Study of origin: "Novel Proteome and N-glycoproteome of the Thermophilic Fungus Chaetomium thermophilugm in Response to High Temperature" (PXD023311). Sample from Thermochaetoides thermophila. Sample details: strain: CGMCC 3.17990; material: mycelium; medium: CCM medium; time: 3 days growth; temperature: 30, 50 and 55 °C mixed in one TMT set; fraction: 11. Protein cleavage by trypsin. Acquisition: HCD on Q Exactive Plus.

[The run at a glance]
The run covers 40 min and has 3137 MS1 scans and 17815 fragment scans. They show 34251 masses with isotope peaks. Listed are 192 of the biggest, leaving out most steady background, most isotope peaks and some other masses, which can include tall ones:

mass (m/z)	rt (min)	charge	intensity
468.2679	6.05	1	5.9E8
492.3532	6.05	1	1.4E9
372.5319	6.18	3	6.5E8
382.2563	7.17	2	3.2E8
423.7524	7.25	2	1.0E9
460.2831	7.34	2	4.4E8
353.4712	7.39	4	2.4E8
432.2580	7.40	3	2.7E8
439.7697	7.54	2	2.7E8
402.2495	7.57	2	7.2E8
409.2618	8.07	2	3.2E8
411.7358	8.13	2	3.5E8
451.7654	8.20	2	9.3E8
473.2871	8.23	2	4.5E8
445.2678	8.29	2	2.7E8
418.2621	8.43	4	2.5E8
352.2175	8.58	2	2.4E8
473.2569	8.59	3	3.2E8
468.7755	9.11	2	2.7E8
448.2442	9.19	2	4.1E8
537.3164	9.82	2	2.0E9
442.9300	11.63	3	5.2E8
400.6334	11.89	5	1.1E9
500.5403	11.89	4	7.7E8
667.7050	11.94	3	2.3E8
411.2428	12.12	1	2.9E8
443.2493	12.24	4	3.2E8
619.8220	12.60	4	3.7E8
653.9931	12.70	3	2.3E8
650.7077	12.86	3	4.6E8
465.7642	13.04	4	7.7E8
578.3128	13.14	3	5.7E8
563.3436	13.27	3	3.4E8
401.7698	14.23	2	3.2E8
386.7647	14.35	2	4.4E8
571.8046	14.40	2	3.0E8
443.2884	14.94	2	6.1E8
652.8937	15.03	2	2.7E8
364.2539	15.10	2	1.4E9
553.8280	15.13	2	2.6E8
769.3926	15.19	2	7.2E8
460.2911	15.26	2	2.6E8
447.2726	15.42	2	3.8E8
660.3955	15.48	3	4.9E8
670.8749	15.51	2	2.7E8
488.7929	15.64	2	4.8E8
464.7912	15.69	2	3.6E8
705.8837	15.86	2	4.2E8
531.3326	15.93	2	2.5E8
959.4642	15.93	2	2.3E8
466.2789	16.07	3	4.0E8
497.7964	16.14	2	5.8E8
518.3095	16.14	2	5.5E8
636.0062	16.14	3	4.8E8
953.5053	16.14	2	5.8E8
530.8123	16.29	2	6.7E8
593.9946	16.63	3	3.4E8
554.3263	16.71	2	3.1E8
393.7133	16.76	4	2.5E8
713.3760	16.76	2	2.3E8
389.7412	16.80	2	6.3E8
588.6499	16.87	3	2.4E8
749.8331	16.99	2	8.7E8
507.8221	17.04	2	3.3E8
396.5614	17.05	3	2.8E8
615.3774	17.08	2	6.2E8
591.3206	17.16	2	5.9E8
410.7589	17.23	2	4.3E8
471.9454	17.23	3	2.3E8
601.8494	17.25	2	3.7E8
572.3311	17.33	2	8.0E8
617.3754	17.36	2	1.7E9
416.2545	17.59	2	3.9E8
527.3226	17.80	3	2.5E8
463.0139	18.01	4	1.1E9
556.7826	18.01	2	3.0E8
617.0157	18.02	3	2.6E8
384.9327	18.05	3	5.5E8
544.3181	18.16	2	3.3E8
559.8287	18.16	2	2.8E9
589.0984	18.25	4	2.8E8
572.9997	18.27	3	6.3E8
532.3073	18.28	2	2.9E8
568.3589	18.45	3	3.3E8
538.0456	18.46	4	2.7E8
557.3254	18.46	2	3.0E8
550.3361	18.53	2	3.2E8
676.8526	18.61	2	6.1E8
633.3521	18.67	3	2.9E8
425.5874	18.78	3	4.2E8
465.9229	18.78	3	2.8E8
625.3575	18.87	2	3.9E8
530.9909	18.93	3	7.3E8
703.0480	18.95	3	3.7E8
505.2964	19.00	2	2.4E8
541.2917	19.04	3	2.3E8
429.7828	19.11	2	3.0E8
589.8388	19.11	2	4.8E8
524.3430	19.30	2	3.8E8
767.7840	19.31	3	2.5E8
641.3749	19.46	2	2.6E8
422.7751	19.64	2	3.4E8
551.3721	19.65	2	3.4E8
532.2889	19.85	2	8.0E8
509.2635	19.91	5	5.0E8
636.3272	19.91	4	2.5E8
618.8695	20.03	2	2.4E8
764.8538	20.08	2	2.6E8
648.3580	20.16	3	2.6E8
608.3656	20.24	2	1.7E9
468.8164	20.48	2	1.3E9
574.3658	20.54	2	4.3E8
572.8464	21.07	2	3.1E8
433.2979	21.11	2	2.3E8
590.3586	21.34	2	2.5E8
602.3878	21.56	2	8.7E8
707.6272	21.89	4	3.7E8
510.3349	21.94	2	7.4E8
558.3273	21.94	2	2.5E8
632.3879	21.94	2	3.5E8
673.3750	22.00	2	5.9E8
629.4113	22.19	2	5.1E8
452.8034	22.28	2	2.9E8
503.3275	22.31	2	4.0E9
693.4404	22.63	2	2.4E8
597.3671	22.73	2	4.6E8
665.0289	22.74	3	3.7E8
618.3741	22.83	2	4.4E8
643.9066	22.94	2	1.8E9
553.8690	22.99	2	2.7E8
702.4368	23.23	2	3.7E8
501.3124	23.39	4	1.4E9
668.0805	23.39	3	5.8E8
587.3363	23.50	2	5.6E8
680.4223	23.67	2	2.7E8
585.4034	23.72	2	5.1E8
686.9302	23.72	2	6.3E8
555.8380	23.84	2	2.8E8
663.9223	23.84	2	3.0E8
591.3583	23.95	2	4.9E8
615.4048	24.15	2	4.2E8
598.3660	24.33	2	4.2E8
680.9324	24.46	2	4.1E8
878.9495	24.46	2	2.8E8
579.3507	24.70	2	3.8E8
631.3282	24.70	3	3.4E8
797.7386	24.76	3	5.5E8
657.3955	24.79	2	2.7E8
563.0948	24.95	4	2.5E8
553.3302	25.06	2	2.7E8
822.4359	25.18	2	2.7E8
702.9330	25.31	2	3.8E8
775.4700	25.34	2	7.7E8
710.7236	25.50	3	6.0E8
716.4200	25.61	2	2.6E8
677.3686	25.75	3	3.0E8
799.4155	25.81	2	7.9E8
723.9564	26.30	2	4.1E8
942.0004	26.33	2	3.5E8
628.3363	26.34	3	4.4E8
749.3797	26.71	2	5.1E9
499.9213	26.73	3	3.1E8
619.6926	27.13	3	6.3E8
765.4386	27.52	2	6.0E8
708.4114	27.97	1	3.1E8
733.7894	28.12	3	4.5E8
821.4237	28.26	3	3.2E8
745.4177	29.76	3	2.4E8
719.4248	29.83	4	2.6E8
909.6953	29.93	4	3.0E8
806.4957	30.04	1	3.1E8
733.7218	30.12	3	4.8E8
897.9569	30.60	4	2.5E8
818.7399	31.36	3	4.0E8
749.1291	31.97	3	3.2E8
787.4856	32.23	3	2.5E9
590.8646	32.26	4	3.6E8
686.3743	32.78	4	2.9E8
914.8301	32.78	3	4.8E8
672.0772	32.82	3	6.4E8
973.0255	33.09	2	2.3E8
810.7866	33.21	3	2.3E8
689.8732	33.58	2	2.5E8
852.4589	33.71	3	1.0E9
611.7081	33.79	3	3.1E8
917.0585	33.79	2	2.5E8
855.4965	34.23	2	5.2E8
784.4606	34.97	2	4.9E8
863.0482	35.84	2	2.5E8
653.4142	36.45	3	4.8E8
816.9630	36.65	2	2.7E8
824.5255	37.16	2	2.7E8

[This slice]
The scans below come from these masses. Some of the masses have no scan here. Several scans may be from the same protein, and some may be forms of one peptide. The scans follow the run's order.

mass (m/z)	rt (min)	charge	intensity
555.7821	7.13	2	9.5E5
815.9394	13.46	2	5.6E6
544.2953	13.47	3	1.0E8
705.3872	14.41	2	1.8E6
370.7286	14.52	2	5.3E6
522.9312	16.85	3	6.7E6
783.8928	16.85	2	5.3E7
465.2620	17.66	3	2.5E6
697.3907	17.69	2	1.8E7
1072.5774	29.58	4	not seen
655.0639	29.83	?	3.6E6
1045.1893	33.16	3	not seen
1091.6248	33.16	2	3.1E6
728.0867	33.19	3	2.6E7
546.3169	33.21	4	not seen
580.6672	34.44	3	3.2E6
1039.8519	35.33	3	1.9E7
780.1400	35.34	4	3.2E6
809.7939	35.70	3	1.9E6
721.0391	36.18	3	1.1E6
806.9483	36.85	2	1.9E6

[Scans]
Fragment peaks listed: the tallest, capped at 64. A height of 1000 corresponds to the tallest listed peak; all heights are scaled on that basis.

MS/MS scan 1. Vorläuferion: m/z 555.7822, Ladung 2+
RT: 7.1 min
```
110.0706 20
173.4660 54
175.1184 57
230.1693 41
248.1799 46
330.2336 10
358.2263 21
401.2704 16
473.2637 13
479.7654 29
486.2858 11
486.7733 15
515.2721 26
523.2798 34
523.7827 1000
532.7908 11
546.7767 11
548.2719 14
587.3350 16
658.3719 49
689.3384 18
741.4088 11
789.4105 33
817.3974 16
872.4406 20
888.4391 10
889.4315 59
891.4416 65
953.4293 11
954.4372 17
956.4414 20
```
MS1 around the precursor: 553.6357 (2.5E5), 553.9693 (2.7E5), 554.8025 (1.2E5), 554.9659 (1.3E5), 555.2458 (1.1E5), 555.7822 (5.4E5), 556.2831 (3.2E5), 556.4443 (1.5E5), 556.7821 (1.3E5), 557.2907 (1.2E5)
Top hit: [+229.1629]-QQTAMM[+15.9949]R
Chance of being right: 85%
Close rivals: [+229.1629]-QQTAM[+15.9949]MR, 5%
The fragments leave the site open.
Source protein: Vacuolar protein sorting-associated protein 35 (CTHT_0035730, G0S709, Chaetomium thermophilum)
Peaks accounted for, taking the likeliest candidate: y(1) (175.1184) | b(1) (358.2263) | b(2) (486.2858) | b(3) (587.3350) | b(4) (658.3719) | b(5) (789.4105) | y(6)-CH4SO (689.3384) | a(1) (330.2336) | parent-CH4SO^2 (523.7827) | parent-H2O^2 (546.7767) | whole tag (230.1693)

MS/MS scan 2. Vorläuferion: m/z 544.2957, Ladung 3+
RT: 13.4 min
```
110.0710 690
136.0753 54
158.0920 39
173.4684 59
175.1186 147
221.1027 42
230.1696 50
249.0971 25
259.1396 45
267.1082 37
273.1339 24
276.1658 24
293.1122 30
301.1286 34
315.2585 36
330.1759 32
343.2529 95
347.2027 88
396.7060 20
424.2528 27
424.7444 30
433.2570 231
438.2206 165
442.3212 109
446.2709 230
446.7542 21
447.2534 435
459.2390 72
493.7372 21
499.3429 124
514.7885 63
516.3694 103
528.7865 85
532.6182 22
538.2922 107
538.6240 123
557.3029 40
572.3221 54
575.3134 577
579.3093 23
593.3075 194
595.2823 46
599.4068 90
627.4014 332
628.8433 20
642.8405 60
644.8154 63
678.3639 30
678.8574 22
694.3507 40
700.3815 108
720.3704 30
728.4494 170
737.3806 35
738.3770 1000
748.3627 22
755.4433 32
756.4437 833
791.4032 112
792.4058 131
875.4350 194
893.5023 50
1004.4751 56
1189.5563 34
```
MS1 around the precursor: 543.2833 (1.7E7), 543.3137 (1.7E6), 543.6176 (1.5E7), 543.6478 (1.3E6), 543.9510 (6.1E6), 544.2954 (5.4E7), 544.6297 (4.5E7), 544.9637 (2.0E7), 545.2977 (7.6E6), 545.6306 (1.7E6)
Top hit: [+229.1629]-IVGQEHYEVATR
Chance of being right: 99%
Source protein: ATP synthase subunit beta (CTHT_0006240, G0RYC9, Chaetomium thermophilum)
Peaks accounted for: y(1) (175.1186) | y(2) (276.1658) | y(3) (347.2027) | y(4) (446.2709) | y(5) (575.3134) | y(6) (738.3770) | y(7) (875.4350) | y(7)^2 (438.2206) | y(8) (1004.4751) | y(10) (1189.5563) | y(10)^2 (595.2823) | y(11)^2 (644.8154) | b(1) (343.2529) | b(2) (442.3212) | b(3) (499.3429) | b(4) (627.4014) | b(5) (756.4437) | b(6) (893.5023) | b(6)^2 (447.2534) | b(7)^2 (528.7865) | b(8)^2 (593.3075) | b(9)^2 (642.8405) | b(10)^2 (678.3639) | y(1)-NH3 (158.0920) | y(2)-NH3 (259.1396) | y(3)-NH3 (330.1759) | y(5)-H2O (557.3029) | y(6)-H2O (720.3704) | y(8)-H2O^2 (493.7372) | a(1) (315.2585) | a(4) (599.4068) | a(5) (728.4494) | parent-H2O^3 (538.2922) | parent-NH3^3 (538.6240) | EH-H2O internal (249.0971) | EH internal (267.1082) | HY-CO internal (273.1339) | YE internal (293.1122) | HY internal (301.1286) | immonium H (110.0710) | immonium Y (136.0753) | whole tag (230.1696)

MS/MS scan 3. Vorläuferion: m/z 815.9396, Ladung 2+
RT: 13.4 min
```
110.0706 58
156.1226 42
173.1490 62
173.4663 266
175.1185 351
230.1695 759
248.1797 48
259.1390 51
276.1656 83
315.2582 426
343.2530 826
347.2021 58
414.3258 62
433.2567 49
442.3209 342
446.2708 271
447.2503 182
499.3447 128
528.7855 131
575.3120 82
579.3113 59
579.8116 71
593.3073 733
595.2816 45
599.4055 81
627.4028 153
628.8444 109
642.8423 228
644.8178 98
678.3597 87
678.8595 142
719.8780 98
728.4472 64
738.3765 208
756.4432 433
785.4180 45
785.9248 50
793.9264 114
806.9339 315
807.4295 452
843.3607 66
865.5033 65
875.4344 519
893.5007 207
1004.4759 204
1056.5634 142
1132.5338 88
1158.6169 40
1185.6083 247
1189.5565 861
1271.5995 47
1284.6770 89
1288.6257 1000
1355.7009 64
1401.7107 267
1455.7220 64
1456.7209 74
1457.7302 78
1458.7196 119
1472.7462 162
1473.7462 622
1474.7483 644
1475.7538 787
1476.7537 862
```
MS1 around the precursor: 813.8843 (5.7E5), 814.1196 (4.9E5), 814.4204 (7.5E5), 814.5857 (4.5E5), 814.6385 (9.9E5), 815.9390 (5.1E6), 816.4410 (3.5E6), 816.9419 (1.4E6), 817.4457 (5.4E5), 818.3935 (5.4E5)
Same neutral mass as scan 2, in a different charge state and at about the same time. The peaks in common include scan 2's y(4), y(5), y(6), y(7), y(8), y(10), y(10)^2 and y(11)^2.
Top hit: [+229.1629]-IVGQEHYEVATR
Chance of being right: 99%
Source protein: ATP synthase subunit beta (CTHT_0006240, G0RYC9, Chaetomium thermophilum)
Peaks accounted for: y(1) (175.1185) | y(2) (276.1656) | y(3) (347.2021) | y(4) (446.2708) | y(5) (575.3120) | y(6) (738.3765) | y(7) (875.4344) | y(8) (1004.4759) | y(9) (1132.5338) | y(10) (1189.5565) | y(10)^2 (595.2816) | y(11) (1288.6257) | y(11)^2 (644.8178) | b(1) (343.2530) | b(2) (442.3209) | b(3) (499.3447) | b(4) (627.4028) | b(5) (756.4432) | b(6) (893.5007) | b(6)^2 (447.2503) | b(7) (1056.5634) | b(7)^2 (528.7855) | b(8) (1185.6083) | b(8)^2 (593.3073) | b(9) (1284.6770) | b(9)^2 (642.8423) | b(10) (1355.7009) | b(10)^2 (678.3597) | y(2)-NH3 (259.1390) | y(11)-NH3 (1271.5995) | b(11)-H2O^2 (719.8780) | a(1) (315.2582) | a(2) (414.3258) | a(4) (599.4055) | a(5) (728.4472) | a(6) (865.5033) | parent-H2O^2 (806.9339) | parent-NH3^2 (807.4295) | immonium H (110.0706) | whole tag (230.1695) | b(10)^2+i (678.8595)

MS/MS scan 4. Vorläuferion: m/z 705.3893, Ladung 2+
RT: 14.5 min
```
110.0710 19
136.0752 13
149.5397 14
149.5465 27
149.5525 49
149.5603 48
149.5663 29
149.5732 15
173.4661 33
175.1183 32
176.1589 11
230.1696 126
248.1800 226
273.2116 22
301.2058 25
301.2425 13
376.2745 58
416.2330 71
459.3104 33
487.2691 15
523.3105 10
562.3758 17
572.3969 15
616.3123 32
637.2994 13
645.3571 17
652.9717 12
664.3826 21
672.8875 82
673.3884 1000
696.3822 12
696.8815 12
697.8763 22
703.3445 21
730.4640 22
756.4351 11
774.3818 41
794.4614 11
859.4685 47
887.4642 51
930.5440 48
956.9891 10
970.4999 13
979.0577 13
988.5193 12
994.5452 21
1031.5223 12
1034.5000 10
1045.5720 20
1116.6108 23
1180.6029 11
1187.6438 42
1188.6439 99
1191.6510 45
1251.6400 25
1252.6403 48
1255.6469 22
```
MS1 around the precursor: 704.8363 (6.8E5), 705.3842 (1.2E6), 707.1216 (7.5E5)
Top hit: [+229.1629]-ADAESAIM[+15.9949]K[+229.1629]
Chance of being right: 90%
Source protein: ABM domain-containing protein (CTHT_0059840, G0SEV5, Chaetomium thermophilum)
Peaks accounted for: y(1) (376.2745) | y(2) (523.3105) | y(5) (794.4614) | y(7) (994.5452) | b(1) (301.2058) | b(2) (416.2330) | b(3) (487.2691) | b(4) (616.3123) | b(5) (703.3445) | b(6) (774.3818) | b(7) (887.4642) | b(8) (1034.5000) | y(2)-CH4SO (459.3104) | y(3)-CH4SO (572.3969) | y(5)-CH4SO (730.4640) | y(7)-CH4SO (930.5440) | y(8)-CH4SO (1045.5720) | b(8)-CH4SO (970.4999) | a(1) (273.2116) | a(7) (859.4685) | parent-CH4SO^2 (673.3884) | parent-H2O^2 (696.3822) | whole tag (230.1696) | parent-H2O^2+i (696.8815)

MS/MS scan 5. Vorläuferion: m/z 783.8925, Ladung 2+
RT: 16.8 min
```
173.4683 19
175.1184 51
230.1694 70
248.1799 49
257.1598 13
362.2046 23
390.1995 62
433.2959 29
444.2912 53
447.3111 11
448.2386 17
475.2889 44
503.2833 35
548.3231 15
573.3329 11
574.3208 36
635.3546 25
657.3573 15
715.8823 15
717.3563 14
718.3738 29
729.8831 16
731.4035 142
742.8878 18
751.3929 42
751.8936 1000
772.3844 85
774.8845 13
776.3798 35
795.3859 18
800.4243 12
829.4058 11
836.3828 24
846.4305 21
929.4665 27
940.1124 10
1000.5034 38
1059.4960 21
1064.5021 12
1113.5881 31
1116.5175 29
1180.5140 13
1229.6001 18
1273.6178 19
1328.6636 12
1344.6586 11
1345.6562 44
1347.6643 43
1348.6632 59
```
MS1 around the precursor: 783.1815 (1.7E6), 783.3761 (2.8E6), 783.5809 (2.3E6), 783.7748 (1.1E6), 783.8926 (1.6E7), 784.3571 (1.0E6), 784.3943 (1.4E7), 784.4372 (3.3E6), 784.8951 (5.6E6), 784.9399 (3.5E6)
Top hit: [+229.1629]-C[+57.0215]IAM[+15.9949]DGTEGLVR
Chance of being right: 99%
Source protein: ATP synthase subunit beta (CTHT_0006240, G0RYC9, Chaetomium thermophilum)
Peaks accounted for: y(1) (175.1184) | y(4) (444.2912) | y(5) (573.3329) | y(7) (731.4035) | y(8) (846.4305) | y(10) (1064.5021) | b(1) (390.1995) | b(2) (503.2833) | b(3) (574.3208) | b(5) (836.3828) | b(9) (1180.5140) | y(2)-NH3 (257.1598) | y(6)-NH3 (657.3573) | y(8)-NH3 (829.4058) | y(9)-CH4SO (929.4665) | y(10)-CH4SO (1000.5034) | y(11)-CH4SO (1113.5881) | b(5)-CH4SO (772.3844) | b(8)-CH4SO (1059.4960) | b(9)-CH4SO (1116.5175) | b(10)-CH4SO (1229.6001) | b(11)-CH4SO (1328.6636) | a(1) (362.2046) | a(2) (475.2889) | parent-CH4SO^2 (751.8936) | parent-H2O^2 (774.8845) | whole tag (230.1694)

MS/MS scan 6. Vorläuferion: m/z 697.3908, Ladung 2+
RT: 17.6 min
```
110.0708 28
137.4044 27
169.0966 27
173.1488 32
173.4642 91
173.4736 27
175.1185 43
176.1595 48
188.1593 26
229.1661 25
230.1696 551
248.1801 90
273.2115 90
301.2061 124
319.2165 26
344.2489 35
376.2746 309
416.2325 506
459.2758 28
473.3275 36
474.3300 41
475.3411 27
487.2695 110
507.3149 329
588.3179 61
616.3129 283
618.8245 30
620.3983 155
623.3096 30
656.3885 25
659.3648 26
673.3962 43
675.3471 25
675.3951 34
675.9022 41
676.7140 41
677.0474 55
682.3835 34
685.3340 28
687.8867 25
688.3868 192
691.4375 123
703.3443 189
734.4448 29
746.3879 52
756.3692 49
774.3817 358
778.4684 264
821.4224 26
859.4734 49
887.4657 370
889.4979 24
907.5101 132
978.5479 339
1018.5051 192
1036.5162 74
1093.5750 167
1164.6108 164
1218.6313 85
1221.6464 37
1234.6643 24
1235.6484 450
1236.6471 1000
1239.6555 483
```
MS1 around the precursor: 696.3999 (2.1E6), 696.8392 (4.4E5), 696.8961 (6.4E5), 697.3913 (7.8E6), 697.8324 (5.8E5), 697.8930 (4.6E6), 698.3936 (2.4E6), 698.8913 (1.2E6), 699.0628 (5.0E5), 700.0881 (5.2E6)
Against scan 4, this peptide measures about 16.00 Da lighter. Recurring here: scan 4's b(1), b(2), b(3), b(4), b(5), b(6), b(7) and y(1). Shifted by that mass: that scan's b(8) to 1018.5051, y(2) to 507.3149, y(5) to 778.4684, y(7) to 978.5479.
Top hit: [+229.1629]-ADAESAIMK[+229.1629]
Chance of being right: 99%
Source protein: ABM domain-containing protein (CTHT_0059840, G0SEV5, Chaetomium thermophilum)
Peaks accounted for: y(1) (376.2746) | y(2) (507.3149) | y(3) (620.3983) | y(4) (691.4375) | y(5) (778.4684) | y(6) (907.5101) | y(7) (978.5479) | y(8) (1093.5750) | b(1) (301.2061) | b(2) (416.2325) | b(3) (487.2695) | b(4) (616.3129) | b(5) (703.3443) | b(6) (774.3817) | b(7) (887.4657) | b(8) (1018.5051) | y(6)-H2O (889.4979) | b(5)-H2O (685.3340) | b(6)-H2O (756.3692) | a(1) (273.2115) | a(3) (459.2758) | a(4) (588.3179) | a(5) (675.3471) | a(6) (746.3879) | a(7) (859.4734) | parent-H2O^2 (688.3868) | whole tag (230.1696)

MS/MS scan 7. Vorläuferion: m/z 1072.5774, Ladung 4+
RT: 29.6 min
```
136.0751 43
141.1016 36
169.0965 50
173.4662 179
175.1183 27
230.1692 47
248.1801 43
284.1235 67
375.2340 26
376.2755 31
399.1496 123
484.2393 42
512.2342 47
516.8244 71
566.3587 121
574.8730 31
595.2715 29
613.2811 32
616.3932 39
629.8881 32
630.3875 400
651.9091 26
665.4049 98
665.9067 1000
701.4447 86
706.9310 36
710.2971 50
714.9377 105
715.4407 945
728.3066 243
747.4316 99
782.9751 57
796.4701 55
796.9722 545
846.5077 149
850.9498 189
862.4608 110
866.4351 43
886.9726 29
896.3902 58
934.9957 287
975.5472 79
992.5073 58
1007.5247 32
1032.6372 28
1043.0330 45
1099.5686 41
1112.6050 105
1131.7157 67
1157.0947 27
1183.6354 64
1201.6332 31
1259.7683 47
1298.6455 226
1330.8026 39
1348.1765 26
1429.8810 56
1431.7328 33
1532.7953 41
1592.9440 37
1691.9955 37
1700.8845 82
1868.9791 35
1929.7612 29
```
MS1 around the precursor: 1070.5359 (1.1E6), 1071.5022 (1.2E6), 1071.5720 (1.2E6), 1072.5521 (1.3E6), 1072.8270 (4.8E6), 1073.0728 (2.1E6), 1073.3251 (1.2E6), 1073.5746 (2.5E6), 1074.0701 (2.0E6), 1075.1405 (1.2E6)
Top hit: [+229.1629]-K[+229.1629]GSITSVQAVYVPADDLTDPAPATTFAHLDATTVLSR
Chance of being right: 99%
Source protein: ATP synthase subunit beta (CTHT_0006240, G0RYC9, Chaetomium thermophilum)
Peaks accounted for: y(1) (175.1183) | y(3) (375.2340) | y(7) (747.4316) | y(8) (862.4608) | y(9) (975.5472) | y(10) (1112.6050) | y(11) (1183.6354) | y(14) (1532.7953) | y(16) (1700.8845) | y(16)^2 (850.9498) | y(18) (1868.9791) | y(18)^2 (934.9957) | y(19)^2 (992.5073) | y(20)^2 (1043.0330) | y(21)^2 (1099.5686) | y(22)^2 (1157.0947) | y(25)^2 (1298.6455) | y(26)^2 (1348.1765) | b(6) (1032.6372) | b(6)^2 (516.8244) | b(7) (1131.7157) | b(7)^2 (566.3587) | b(8) (1259.7683) | b(8)^2 (630.3875) | b(9) (1330.8026) | b(9)^2 (665.9067) | b(10) (1429.8810) | b(10)^2 (715.4407) | b(11) (1592.9440) | b(11)^2 (796.9722) | b(12) (1691.9955) | b(12)^2 (846.5077) | b(10)-NH3^2 (706.9310) | b(19)-NH3^2 (1201.6332) | PA-CO internal (141.1016) | PA internal (169.0965) | PAD internal (284.1235) | PADD internal (399.1496) | PADDL internal (512.2342) | PADDLT internal (613.2811) | immonium Y (136.0751) | whole tag (230.1692)

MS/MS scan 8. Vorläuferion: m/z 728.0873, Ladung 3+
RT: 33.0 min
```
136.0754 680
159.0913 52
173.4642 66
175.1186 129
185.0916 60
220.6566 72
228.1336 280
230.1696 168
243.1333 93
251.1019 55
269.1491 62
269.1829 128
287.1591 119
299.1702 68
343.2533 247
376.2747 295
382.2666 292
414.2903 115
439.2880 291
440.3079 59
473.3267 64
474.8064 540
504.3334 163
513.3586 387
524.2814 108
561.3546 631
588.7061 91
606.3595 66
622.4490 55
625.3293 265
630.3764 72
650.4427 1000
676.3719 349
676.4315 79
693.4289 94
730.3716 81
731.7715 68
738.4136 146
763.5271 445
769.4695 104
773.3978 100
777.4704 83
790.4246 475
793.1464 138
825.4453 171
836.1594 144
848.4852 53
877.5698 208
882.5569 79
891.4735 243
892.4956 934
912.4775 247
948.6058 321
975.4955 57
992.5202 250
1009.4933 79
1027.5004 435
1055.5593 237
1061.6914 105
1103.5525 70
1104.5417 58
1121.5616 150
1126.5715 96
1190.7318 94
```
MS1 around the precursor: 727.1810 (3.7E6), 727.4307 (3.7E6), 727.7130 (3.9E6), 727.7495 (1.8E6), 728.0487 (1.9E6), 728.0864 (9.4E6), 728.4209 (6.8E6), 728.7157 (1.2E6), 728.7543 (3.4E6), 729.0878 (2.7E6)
Top hit: [+229.1629]-LPPILNALETTNN[+0.9840]GQK[+229.1629]
Chance of being right: 99%
Source protein: ATP synthase subunit beta (CTHT_0006240, G0RYC9, Chaetomium thermophilum)
Peaks accounted for: y(1) (376.2747) | y(2) (504.3334) | y(3) (561.3546) | y(5) (790.4246) | y(6) (891.4735) | y(7) (992.5202) | y(8) (1121.5616) | b(1) (343.2533) | b(2) (440.3079) | b(4) (650.4427) | b(5) (763.5271) | b(6) (877.5698) | b(7) (948.6058) | b(8) (1061.6914) | b(9) (1190.7318) | y(5)-NH3 (773.3978) | y(7)-NH3 (975.4955) | y(8)-H2O (1103.5525) | y(8)-NH3 (1104.5417) | a(4) (622.4490) | LN internal (228.1336) | LE internal (243.1333) | LNA internal (299.1702) | PPILNA internal (606.3595) | whole tag (230.1696)

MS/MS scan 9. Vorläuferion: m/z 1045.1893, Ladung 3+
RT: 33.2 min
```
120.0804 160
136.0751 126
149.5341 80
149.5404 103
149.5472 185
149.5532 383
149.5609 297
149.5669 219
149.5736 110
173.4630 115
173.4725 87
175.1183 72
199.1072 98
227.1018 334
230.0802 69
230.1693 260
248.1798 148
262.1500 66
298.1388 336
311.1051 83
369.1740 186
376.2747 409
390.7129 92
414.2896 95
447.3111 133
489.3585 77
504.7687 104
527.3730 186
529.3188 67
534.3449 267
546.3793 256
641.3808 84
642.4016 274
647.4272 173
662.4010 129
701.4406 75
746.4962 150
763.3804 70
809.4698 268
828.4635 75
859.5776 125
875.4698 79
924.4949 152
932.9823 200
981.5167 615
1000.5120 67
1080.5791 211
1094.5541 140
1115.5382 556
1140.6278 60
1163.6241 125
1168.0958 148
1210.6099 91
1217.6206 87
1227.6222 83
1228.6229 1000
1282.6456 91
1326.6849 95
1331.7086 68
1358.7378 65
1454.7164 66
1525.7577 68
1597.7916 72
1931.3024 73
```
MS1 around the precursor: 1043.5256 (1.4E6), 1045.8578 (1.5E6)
Top hit: [+229.1629]-AILN[+0.9840]GEGDDLPEAAFYM[+15.9949]VGDFQSAK[+229.1629]
Chance of being right: 90%
Source protein: ATP synthase subunit beta (CTHT_0006240, G0RYC9, Chaetomium thermophilum)
Peaks accounted for: y(1) (376.2747) | y(2) (447.3111) | y(3) (534.3449) | y(4) (662.4010) | y(5) (809.4698) | y(6) (924.4949) | y(7) (981.5167) | y(8) (1080.5791) | y(9) (1227.6222) | b(2) (414.2896) | b(3) (527.3730) | b(4) (642.4016) | b(6) (828.4635) | b(8) (1000.5120) | b(9) (1115.5382) | b(10) (1228.6229) | b(12) (1454.7164) | b(13) (1525.7577) | y(9)-CH4SO (1163.6241) | y(10)-CH4SO (1326.6849) | b(10)-H2O (1210.6099) | PE-CO internal (199.1072) | PE internal (227.1018) | PEA internal (298.1388) | YM[+15.9949] internal (311.1051) | PEAA internal (369.1740) | immonium F (120.0804) | immonium Y (136.0751) | whole tag (230.1693)

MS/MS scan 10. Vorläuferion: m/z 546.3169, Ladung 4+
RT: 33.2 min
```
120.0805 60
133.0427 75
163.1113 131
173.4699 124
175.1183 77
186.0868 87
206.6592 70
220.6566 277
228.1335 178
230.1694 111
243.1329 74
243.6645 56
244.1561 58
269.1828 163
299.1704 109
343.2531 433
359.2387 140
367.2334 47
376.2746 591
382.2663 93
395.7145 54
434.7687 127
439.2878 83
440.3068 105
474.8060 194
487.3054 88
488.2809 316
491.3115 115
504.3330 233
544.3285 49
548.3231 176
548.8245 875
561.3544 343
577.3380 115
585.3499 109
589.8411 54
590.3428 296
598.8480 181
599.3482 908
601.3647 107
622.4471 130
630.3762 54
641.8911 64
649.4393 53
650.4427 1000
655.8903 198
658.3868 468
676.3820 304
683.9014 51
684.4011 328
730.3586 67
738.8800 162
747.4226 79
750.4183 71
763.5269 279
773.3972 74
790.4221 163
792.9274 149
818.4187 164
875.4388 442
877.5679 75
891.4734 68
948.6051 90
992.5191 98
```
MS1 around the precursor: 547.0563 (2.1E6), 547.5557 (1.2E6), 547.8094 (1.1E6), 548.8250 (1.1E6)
The same neutral mass as scan 8, at another charge and at about the same time. Shared peaks include that scan's b(6), b(7), y(1), y(2), y(3), y(5), y(6) and y(7).
Top hit: [+229.1629]-LPPILNALETTNN[+0.9840]GQK[+229.1629]
Chance of being right: 98%
Source protein: ATP synthase subunit beta (CTHT_0006240, G0RYC9, Chaetomium thermophilum)
Peaks accounted for: y(1) (376.2746) | y(2) (504.3330) | y(3) (561.3544) | y(4) (676.3820) | y(5) (790.4221) | y(5)^2 (395.7145) | y(6) (891.4734) | y(7) (992.5191) | b(1) (343.2531) | b(2) (440.3068) | b(4) (650.4427) | b(5) (763.5269) | b(6) (877.5679) | b(7) (948.6051) | y(2)-NH3 (487.3054) | y(2)-NH3^2 (244.1561) | y(3)-NH3 (544.3285) | y(5)-NH3 (773.3972) | a(4) (622.4471) | LNA internal (299.1704) | whole tag (230.1694)

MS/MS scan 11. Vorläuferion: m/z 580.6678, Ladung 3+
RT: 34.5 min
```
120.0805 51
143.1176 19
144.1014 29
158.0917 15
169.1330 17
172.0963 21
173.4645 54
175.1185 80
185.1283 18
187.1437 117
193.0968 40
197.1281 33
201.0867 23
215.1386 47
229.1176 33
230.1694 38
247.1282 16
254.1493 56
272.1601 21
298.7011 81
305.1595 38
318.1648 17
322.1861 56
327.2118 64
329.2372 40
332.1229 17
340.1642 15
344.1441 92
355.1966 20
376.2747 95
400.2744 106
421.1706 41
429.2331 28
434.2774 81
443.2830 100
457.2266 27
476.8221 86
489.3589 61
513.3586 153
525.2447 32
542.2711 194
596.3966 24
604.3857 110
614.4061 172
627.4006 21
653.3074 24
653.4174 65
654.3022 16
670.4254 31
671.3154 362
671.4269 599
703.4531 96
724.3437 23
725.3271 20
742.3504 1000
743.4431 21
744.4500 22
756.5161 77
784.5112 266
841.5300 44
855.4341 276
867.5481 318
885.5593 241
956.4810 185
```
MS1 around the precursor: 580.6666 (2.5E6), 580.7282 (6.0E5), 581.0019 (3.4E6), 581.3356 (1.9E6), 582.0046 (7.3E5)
Top hit: unknown

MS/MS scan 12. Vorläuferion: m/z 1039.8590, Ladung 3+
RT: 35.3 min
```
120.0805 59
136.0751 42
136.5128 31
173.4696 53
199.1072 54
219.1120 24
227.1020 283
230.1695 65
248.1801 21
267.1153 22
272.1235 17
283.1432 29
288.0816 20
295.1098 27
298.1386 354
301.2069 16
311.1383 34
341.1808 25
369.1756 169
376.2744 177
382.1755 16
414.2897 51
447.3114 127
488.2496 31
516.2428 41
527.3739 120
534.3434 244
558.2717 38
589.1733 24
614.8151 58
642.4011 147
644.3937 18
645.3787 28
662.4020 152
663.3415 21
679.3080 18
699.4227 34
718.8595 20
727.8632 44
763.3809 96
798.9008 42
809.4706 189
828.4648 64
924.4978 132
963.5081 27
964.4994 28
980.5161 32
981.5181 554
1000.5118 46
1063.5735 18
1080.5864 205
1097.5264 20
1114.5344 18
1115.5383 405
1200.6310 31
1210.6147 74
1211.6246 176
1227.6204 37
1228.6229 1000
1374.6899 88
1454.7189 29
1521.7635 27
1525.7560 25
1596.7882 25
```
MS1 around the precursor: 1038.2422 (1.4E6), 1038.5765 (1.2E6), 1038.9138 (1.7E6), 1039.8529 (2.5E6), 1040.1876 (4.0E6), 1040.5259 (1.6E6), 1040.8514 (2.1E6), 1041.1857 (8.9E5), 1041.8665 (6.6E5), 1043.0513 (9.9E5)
Relative to scan 9, this peptide measures about 15.99 Da lighter. Recurring here: that scan's y(1), y(2), y(3), y(4), y(5), y(6), y(7) and y(8). Shifted by that mass: scan 9's y(9) to 1211.6246.
Top hit: [+229.1629]-AILN[+0.9840]GEGDDLPEAAFYMVGDFQSAK[+229.1629]
Chance of being right: 90%
Source protein: ATP synthase subunit beta (CTHT_0006240, G0RYC9, Chaetomium thermophilum)
Peaks accounted for: y(1) (376.2744) | y(2) (447.3114) | y(3) (534.3434) | y(4) (662.4020) | y(5) (809.4706) | y(6) (924.4978) | y(7) (981.5181) | y(8) (1080.5864) | y(9) (1211.6246) | y(10) (1374.6899) | y(11) (1521.7635) | b(1) (301.2069) | b(2) (414.2897) | b(3) (527.3739) | b(4) (642.4011) | b(5) (699.4227) | b(6) (828.4648) | b(8) (1000.5118) | b(9) (1115.5383) | b(10) (1228.6229) | b(12) (1454.7189) | b(13) (1525.7560) | b(14) (1596.7882) | y(4)-H2O (644.3937) | y(4)-NH3 (645.3787) | y(7)-H2O (963.5081) | y(7)-NH3 (964.4994) | b(9)-H2O (1097.5264) | b(10)-H2O (1210.6147) | a(10) (1200.6310) | PE-CO internal (199.1072) | AF internal (219.1120) | PE internal (227.1020) | YM-CO internal (267.1153) | EAA internal (272.1235) | FY-CO internal (283.1432) | GDD internal (288.0816) | YM internal (295.1098) | PEA internal (298.1386) | FY internal (311.1383) | PEAA internal (369.1756) | AFY internal (382.1755) | PEAAF internal (516.2428) | PEAAFY internal (679.3080) | immonium F (120.0805) | immonium Y (136.0751) | whole tag (230.1695)

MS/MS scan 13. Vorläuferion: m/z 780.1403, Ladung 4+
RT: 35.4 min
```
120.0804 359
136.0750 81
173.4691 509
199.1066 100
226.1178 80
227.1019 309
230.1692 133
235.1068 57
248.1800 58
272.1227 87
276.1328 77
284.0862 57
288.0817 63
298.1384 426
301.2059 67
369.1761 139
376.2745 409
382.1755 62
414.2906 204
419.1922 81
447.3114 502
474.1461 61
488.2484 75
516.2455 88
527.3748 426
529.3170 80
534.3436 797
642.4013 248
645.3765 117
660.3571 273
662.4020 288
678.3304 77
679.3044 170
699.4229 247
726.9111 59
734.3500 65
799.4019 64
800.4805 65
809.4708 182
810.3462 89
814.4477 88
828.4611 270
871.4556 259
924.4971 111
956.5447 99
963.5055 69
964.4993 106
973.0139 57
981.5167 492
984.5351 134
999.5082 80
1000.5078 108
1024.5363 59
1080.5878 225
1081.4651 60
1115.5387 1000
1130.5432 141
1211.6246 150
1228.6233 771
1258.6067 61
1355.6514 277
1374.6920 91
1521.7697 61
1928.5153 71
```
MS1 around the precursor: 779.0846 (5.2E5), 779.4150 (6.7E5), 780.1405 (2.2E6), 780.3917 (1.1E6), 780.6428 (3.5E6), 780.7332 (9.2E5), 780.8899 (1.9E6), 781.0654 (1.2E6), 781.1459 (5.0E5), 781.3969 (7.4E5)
The same neutral mass as scan 12, at another charge and at about the same time. Shared peaks include scan 12's y(4), y(5), y(6), y(7), y(8), y(9), y(10) and y(11).
Top hit: [+229.1629]-AILN[+0.9840]GEGDDLPEAAFYMVGDFQSAK[+229.1629]
Chance of being right: 99%
Source protein: ATP synthase subunit beta (CTHT_0006240, G0RYC9, Chaetomium thermophilum)
Peaks accounted for: y(1) (376.2745) | y(2) (447.3114) | y(3) (534.3436) | y(4) (662.4020) | y(5) (809.4708) | y(6) (924.4971) | y(7) (981.5167) | y(8) (1080.5878) | y(9) (1211.6246) | y(10) (1374.6920) | y(11) (1521.7697) | b(1) (301.2059) | b(2) (414.2906) | b(3) (527.3748) | b(4) (642.4013) | b(5) (699.4229) | b(6) (828.4611) | b(8) (1000.5078) | b(9) (1115.5387) | b(10) (1228.6233) | y(4)-NH3 (645.3765) | y(7)-H2O (963.5055) | y(7)-NH3 (964.4993) | PE-CO internal (199.1066) | PE internal (227.1019) | EAA internal (272.1227) | FQ internal (276.1328) | GDD internal (288.0817) | PEA internal (298.1384) | PEAA internal (369.1761) | AFY internal (382.1755) | EAAF internal (419.1922) | PEAAF internal (516.2455) | PEAAFY internal (679.3044) | immonium F (120.0804) | immonium Y (136.0750) | whole tag (230.1692)

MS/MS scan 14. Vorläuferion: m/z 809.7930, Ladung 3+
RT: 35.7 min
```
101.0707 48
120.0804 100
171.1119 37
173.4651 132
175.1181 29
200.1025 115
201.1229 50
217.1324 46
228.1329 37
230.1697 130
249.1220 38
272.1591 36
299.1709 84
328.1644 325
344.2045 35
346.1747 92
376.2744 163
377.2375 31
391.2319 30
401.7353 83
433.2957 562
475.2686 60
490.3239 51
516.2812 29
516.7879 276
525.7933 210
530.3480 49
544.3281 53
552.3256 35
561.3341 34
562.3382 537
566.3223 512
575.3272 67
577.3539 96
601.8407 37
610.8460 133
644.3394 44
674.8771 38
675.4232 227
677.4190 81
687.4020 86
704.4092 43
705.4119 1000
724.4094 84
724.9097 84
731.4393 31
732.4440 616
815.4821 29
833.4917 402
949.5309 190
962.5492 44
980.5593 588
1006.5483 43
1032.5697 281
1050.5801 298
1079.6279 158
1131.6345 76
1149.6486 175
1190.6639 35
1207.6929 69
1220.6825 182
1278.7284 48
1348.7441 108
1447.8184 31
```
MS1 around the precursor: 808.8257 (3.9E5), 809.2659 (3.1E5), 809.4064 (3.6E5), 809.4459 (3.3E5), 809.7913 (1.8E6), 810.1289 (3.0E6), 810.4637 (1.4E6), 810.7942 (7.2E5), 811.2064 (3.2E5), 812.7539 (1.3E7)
Top hit: [+229.1629]-FLSQPFTVAQVFTGIEGK[+229.1629]
Chance of being right: 99%
Source protein: ATP synthase subunit beta (CTHT_0006240, G0RYC9, Chaetomium thermophilum)
Peaks accounted for: y(1) (376.2744) | y(2) (433.2957) | y(3) (562.3382) | y(4) (675.4232) | y(5) (732.4440) | y(6) (833.4917) | y(7) (980.5593) | y(8) (1079.6279) | y(9) (1207.6929) | y(10) (1278.7284) | b(1) (377.2375) | b(2) (490.3239) | b(3) (577.3539) | b(4) (705.4119) | b(6) (949.5309) | b(7) (1050.5801) | b(8) (1149.6486) | b(9) (1220.6825) | b(10) (1348.7441) | b(11) (1447.8184) | y(3)-H2O (544.3281) | y(6)-H2O (815.4821) | y(7)-H2O (962.5492) | y(9)-NH3 (1190.6639) | b(4)-H2O (687.4020) | b(7)-H2O (1032.5697) | b(8)-H2O (1131.6345) | a(4) (677.4190) | VA internal (171.1119) | AQ internal (200.1025) | LS internal (201.1229) | QV internal (228.1329) | FT internal (249.1220) | TVA internal (272.1591) | VAQ internal (299.1709) | PFT-H2O internal (328.1644) | PFT internal (346.1747) | PFTVA internal (516.2812) | PFTVAQ internal (644.3394) | immonium Q (101.0707) | immonium F (120.0804) | whole tag (230.1697)

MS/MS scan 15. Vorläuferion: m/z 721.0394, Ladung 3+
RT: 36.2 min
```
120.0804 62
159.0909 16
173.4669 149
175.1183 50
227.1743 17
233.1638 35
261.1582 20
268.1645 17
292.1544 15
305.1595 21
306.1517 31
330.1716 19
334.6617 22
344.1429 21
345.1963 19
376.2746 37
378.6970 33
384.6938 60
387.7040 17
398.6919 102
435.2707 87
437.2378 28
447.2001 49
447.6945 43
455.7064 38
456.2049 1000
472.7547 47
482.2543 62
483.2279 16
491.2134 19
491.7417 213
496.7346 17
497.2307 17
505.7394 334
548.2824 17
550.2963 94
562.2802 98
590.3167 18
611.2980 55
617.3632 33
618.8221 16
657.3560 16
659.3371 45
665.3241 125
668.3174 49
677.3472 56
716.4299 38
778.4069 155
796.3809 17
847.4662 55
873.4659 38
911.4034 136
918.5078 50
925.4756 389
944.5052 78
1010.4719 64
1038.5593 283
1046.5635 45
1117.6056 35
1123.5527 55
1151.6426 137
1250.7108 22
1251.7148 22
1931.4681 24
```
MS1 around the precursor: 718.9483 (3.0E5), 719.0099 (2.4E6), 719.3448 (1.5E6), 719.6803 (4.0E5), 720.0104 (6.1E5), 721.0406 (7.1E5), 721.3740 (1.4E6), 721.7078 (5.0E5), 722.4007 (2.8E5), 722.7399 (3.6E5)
Top hit: [+229.1629]-DHEGQDVLLFIDN[+0.9840]IFR
Chance of being right: 99%
Source protein: ATP synthase subunit beta (CTHT_0006240, G0RYC9, Chaetomium thermophilum)
Peaks accounted for: y(1) (175.1183) | y(3) (435.2707) | y(4) (550.2963) | y(5) (665.3241) | y(6) (778.4069) | y(7) (925.4756) | y(8) (1038.5593) | y(9) (1151.6426) | y(10) (1250.7108) | b(1) (345.1963) | b(2) (482.2543) | b(3) (611.2980) | b(3)^2 (306.1517) | b(4) (668.3174) | b(4)^2 (334.6617) | b(5) (796.3809) | b(5)^2 (398.6919) | b(6) (911.4034) | b(6)^2 (456.2049) | b(7) (1010.4719) | b(7)^2 (505.7394) | b(8) (1123.5527) | b(8)^2 (562.2802) | b(9)^2 (618.8221) | y(2)-NH3 (305.1595) | b(6)-H2O^2 (447.2001) | b(6)-NH3^2 (447.6945) | b(7)-H2O^2 (496.7346) | b(7)-NH3^2 (497.2307) | LL internal (227.1743) | LF-CO internal (233.1638) | LF internal (261.1582) | IDN[+0.9840] internal (344.1429) | FIDN[+0.9840] internal (491.2134) | immonium F (120.0804) | y(10)+i (1251.7148)

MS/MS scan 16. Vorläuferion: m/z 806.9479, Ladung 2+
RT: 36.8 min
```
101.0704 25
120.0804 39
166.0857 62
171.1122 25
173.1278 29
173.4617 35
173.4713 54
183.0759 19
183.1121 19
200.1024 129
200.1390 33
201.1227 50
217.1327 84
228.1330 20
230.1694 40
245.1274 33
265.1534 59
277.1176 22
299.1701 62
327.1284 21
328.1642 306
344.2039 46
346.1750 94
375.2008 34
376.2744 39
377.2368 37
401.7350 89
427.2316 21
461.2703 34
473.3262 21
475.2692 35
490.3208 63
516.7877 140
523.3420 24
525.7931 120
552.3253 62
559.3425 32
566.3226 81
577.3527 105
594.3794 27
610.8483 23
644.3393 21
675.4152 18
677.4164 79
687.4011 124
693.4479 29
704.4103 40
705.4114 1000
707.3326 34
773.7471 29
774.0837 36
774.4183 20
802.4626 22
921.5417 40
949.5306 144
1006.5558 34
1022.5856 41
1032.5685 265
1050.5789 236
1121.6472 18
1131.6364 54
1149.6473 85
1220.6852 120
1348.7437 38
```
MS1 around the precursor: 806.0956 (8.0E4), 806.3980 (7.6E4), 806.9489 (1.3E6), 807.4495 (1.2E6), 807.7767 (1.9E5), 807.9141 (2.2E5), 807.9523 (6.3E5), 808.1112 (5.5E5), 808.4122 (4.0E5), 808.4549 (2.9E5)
Relative to scan 14, this peptide measures about 814.48 Da lighter. Shared peaks include that scan's b(2), b(3), b(4), b(6), b(7), b(8), b(9) and b(10). Shifted by that mass: that scan's y(7) to 166.0857 (y(1) here), y(8) to 265.1534 (y(2) here).
Top hit: [+229.1629]-FLSQPFTVAQVF
Chance of being right: 99%
Source protein: ATP synthase subunit beta (CTHT_0006240, G0RYC9, Chaetomium thermophilum)
Peaks accounted for: y(1) (166.0857) | y(2) (265.1534) | b(1) (377.2368) | b(2) (490.3208) | b(3) (577.3527) | b(4) (705.4114) | b(5) (802.4626) | b(6) (949.5306) | b(7) (1050.5789) | b(8) (1149.6473) | b(9) (1220.6852) | b(10) (1348.7437) | y(3)-H2O (375.2008) | b(3)-H2O (559.3425) | b(4)-H2O (687.4011) | b(7)-H2O (1032.5685) | b(8)-H2O (1131.6364) | a(4) (677.4164) | a(6) (921.5417) | a(7) (1022.5856) | a(8) (1121.6472) | VA internal (171.1122) | LS-CO internal (173.1278) | LS-H2O internal (183.1121) | AQ internal (200.1024) | QV-CO internal (200.1390) | LS internal (201.1227) | PF-CO internal (217.1327) | QV internal (228.1330) | PF internal (245.1274) | VAQ internal (299.1701) | PFT-H2O internal (328.1642) | PFT internal (346.1750) | PFTVAQ internal (644.3393) | immonium Q (101.0704) | immonium F (120.0804) | whole tag (230.1694)

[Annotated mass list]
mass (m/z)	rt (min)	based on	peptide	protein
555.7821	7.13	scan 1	[+229.1629]-QQTAMM[+15.9949]R (site uncertain)	Vacuolar protein sorting-associated protein 35 (G0S709)
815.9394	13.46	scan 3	[+229.1629]-IVGQEHYEVATR	ATP synthase subunit beta (G0RYC9)
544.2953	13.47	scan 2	[+229.1629]-IVGQEHYEVATR	ATP synthase subunit beta (G0RYC9)
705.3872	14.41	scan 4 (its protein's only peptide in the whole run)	[+229.1629]-ADAESAIM[+15.9949]K[+229.1629]	ABM domain-containing protein (G0SEV5) (rests on one peptide)
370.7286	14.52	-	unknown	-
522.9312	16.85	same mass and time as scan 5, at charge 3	[+229.1629]-C[+57.0215]IAM[+15.9949]DGTEGLVR	ATP synthase subunit beta (G0RYC9)
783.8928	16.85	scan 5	[+229.1629]-C[+57.0215]IAM[+15.9949]DGTEGLVR	ATP synthase subunit beta (G0RYC9)
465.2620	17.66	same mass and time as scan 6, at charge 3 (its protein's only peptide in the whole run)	[+229.1629]-ADAESAIMK[+229.1629]	ABM domain-containing protein (G0SEV5) (rests on one peptide)
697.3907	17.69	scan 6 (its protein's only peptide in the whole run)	[+229.1629]-ADAESAIMK[+229.1629]	ABM domain-containing protein (G0SEV5) (rests on one peptide)
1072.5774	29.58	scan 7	[+229.1629]-K[+229.1629]GSITSVQAVYVPADDLTDPAPATTFAHLDATTVLSR	ATP synthase subunit beta (G0RYC9)
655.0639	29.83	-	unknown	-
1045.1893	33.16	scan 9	[+229.1629]-AILN[+0.9840]GEGDDLPEAAFYM[+15.9949]VGDFQSAK[+229.1629]	ATP synthase subunit beta (G0RYC9)
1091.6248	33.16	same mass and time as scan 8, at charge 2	[+229.1629]-LPPILNALETTNN[+0.9840]GQK[+229.1629]	ATP synthase subunit beta (G0RYC9)
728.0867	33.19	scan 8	[+229.1629]-LPPILNALETTNN[+0.9840]GQK[+229.1629]	ATP synthase subunit beta (G0RYC9)
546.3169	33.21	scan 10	[+229.1629]-LPPILNALETTNN[+0.9840]GQK[+229.1629]	ATP synthase subunit beta (G0RYC9)
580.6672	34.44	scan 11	unknown	-
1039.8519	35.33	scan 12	[+229.1629]-AILN[+0.9840]GEGDDLPEAAFYMVGDFQSAK[+229.1629]	ATP synthase subunit beta (G0RYC9)
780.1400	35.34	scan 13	[+229.1629]-AILN[+0.9840]GEGDDLPEAAFYMVGDFQSAK[+229.1629]	ATP synthase subunit beta (G0RYC9)
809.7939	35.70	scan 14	[+229.1629]-FLSQPFTVAQVFTGIEGK[+229.1629]	ATP synthase subunit beta (G0RYC9)
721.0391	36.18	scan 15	[+229.1629]-DHEGQDVLLFIDN[+0.9840]IFR	ATP synthase subunit beta (G0RYC9)
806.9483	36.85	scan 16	[+229.1629]-FLSQPFTVAQVF	ATP synthase subunit beta (G0RYC9)

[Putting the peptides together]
- Scans 2, 3, 5, 7, 8, 9, 10, 12, 13, 14, 15 and 16: 8 peptides of ATP synthase subunit beta (CTHT_0006240, G0RYC9, Chaetomium thermophilum). These scans cover residues 72-87, 103-114, 287-302, 343-379, 404-415, 455-472 and 485-509 of its 524 residues.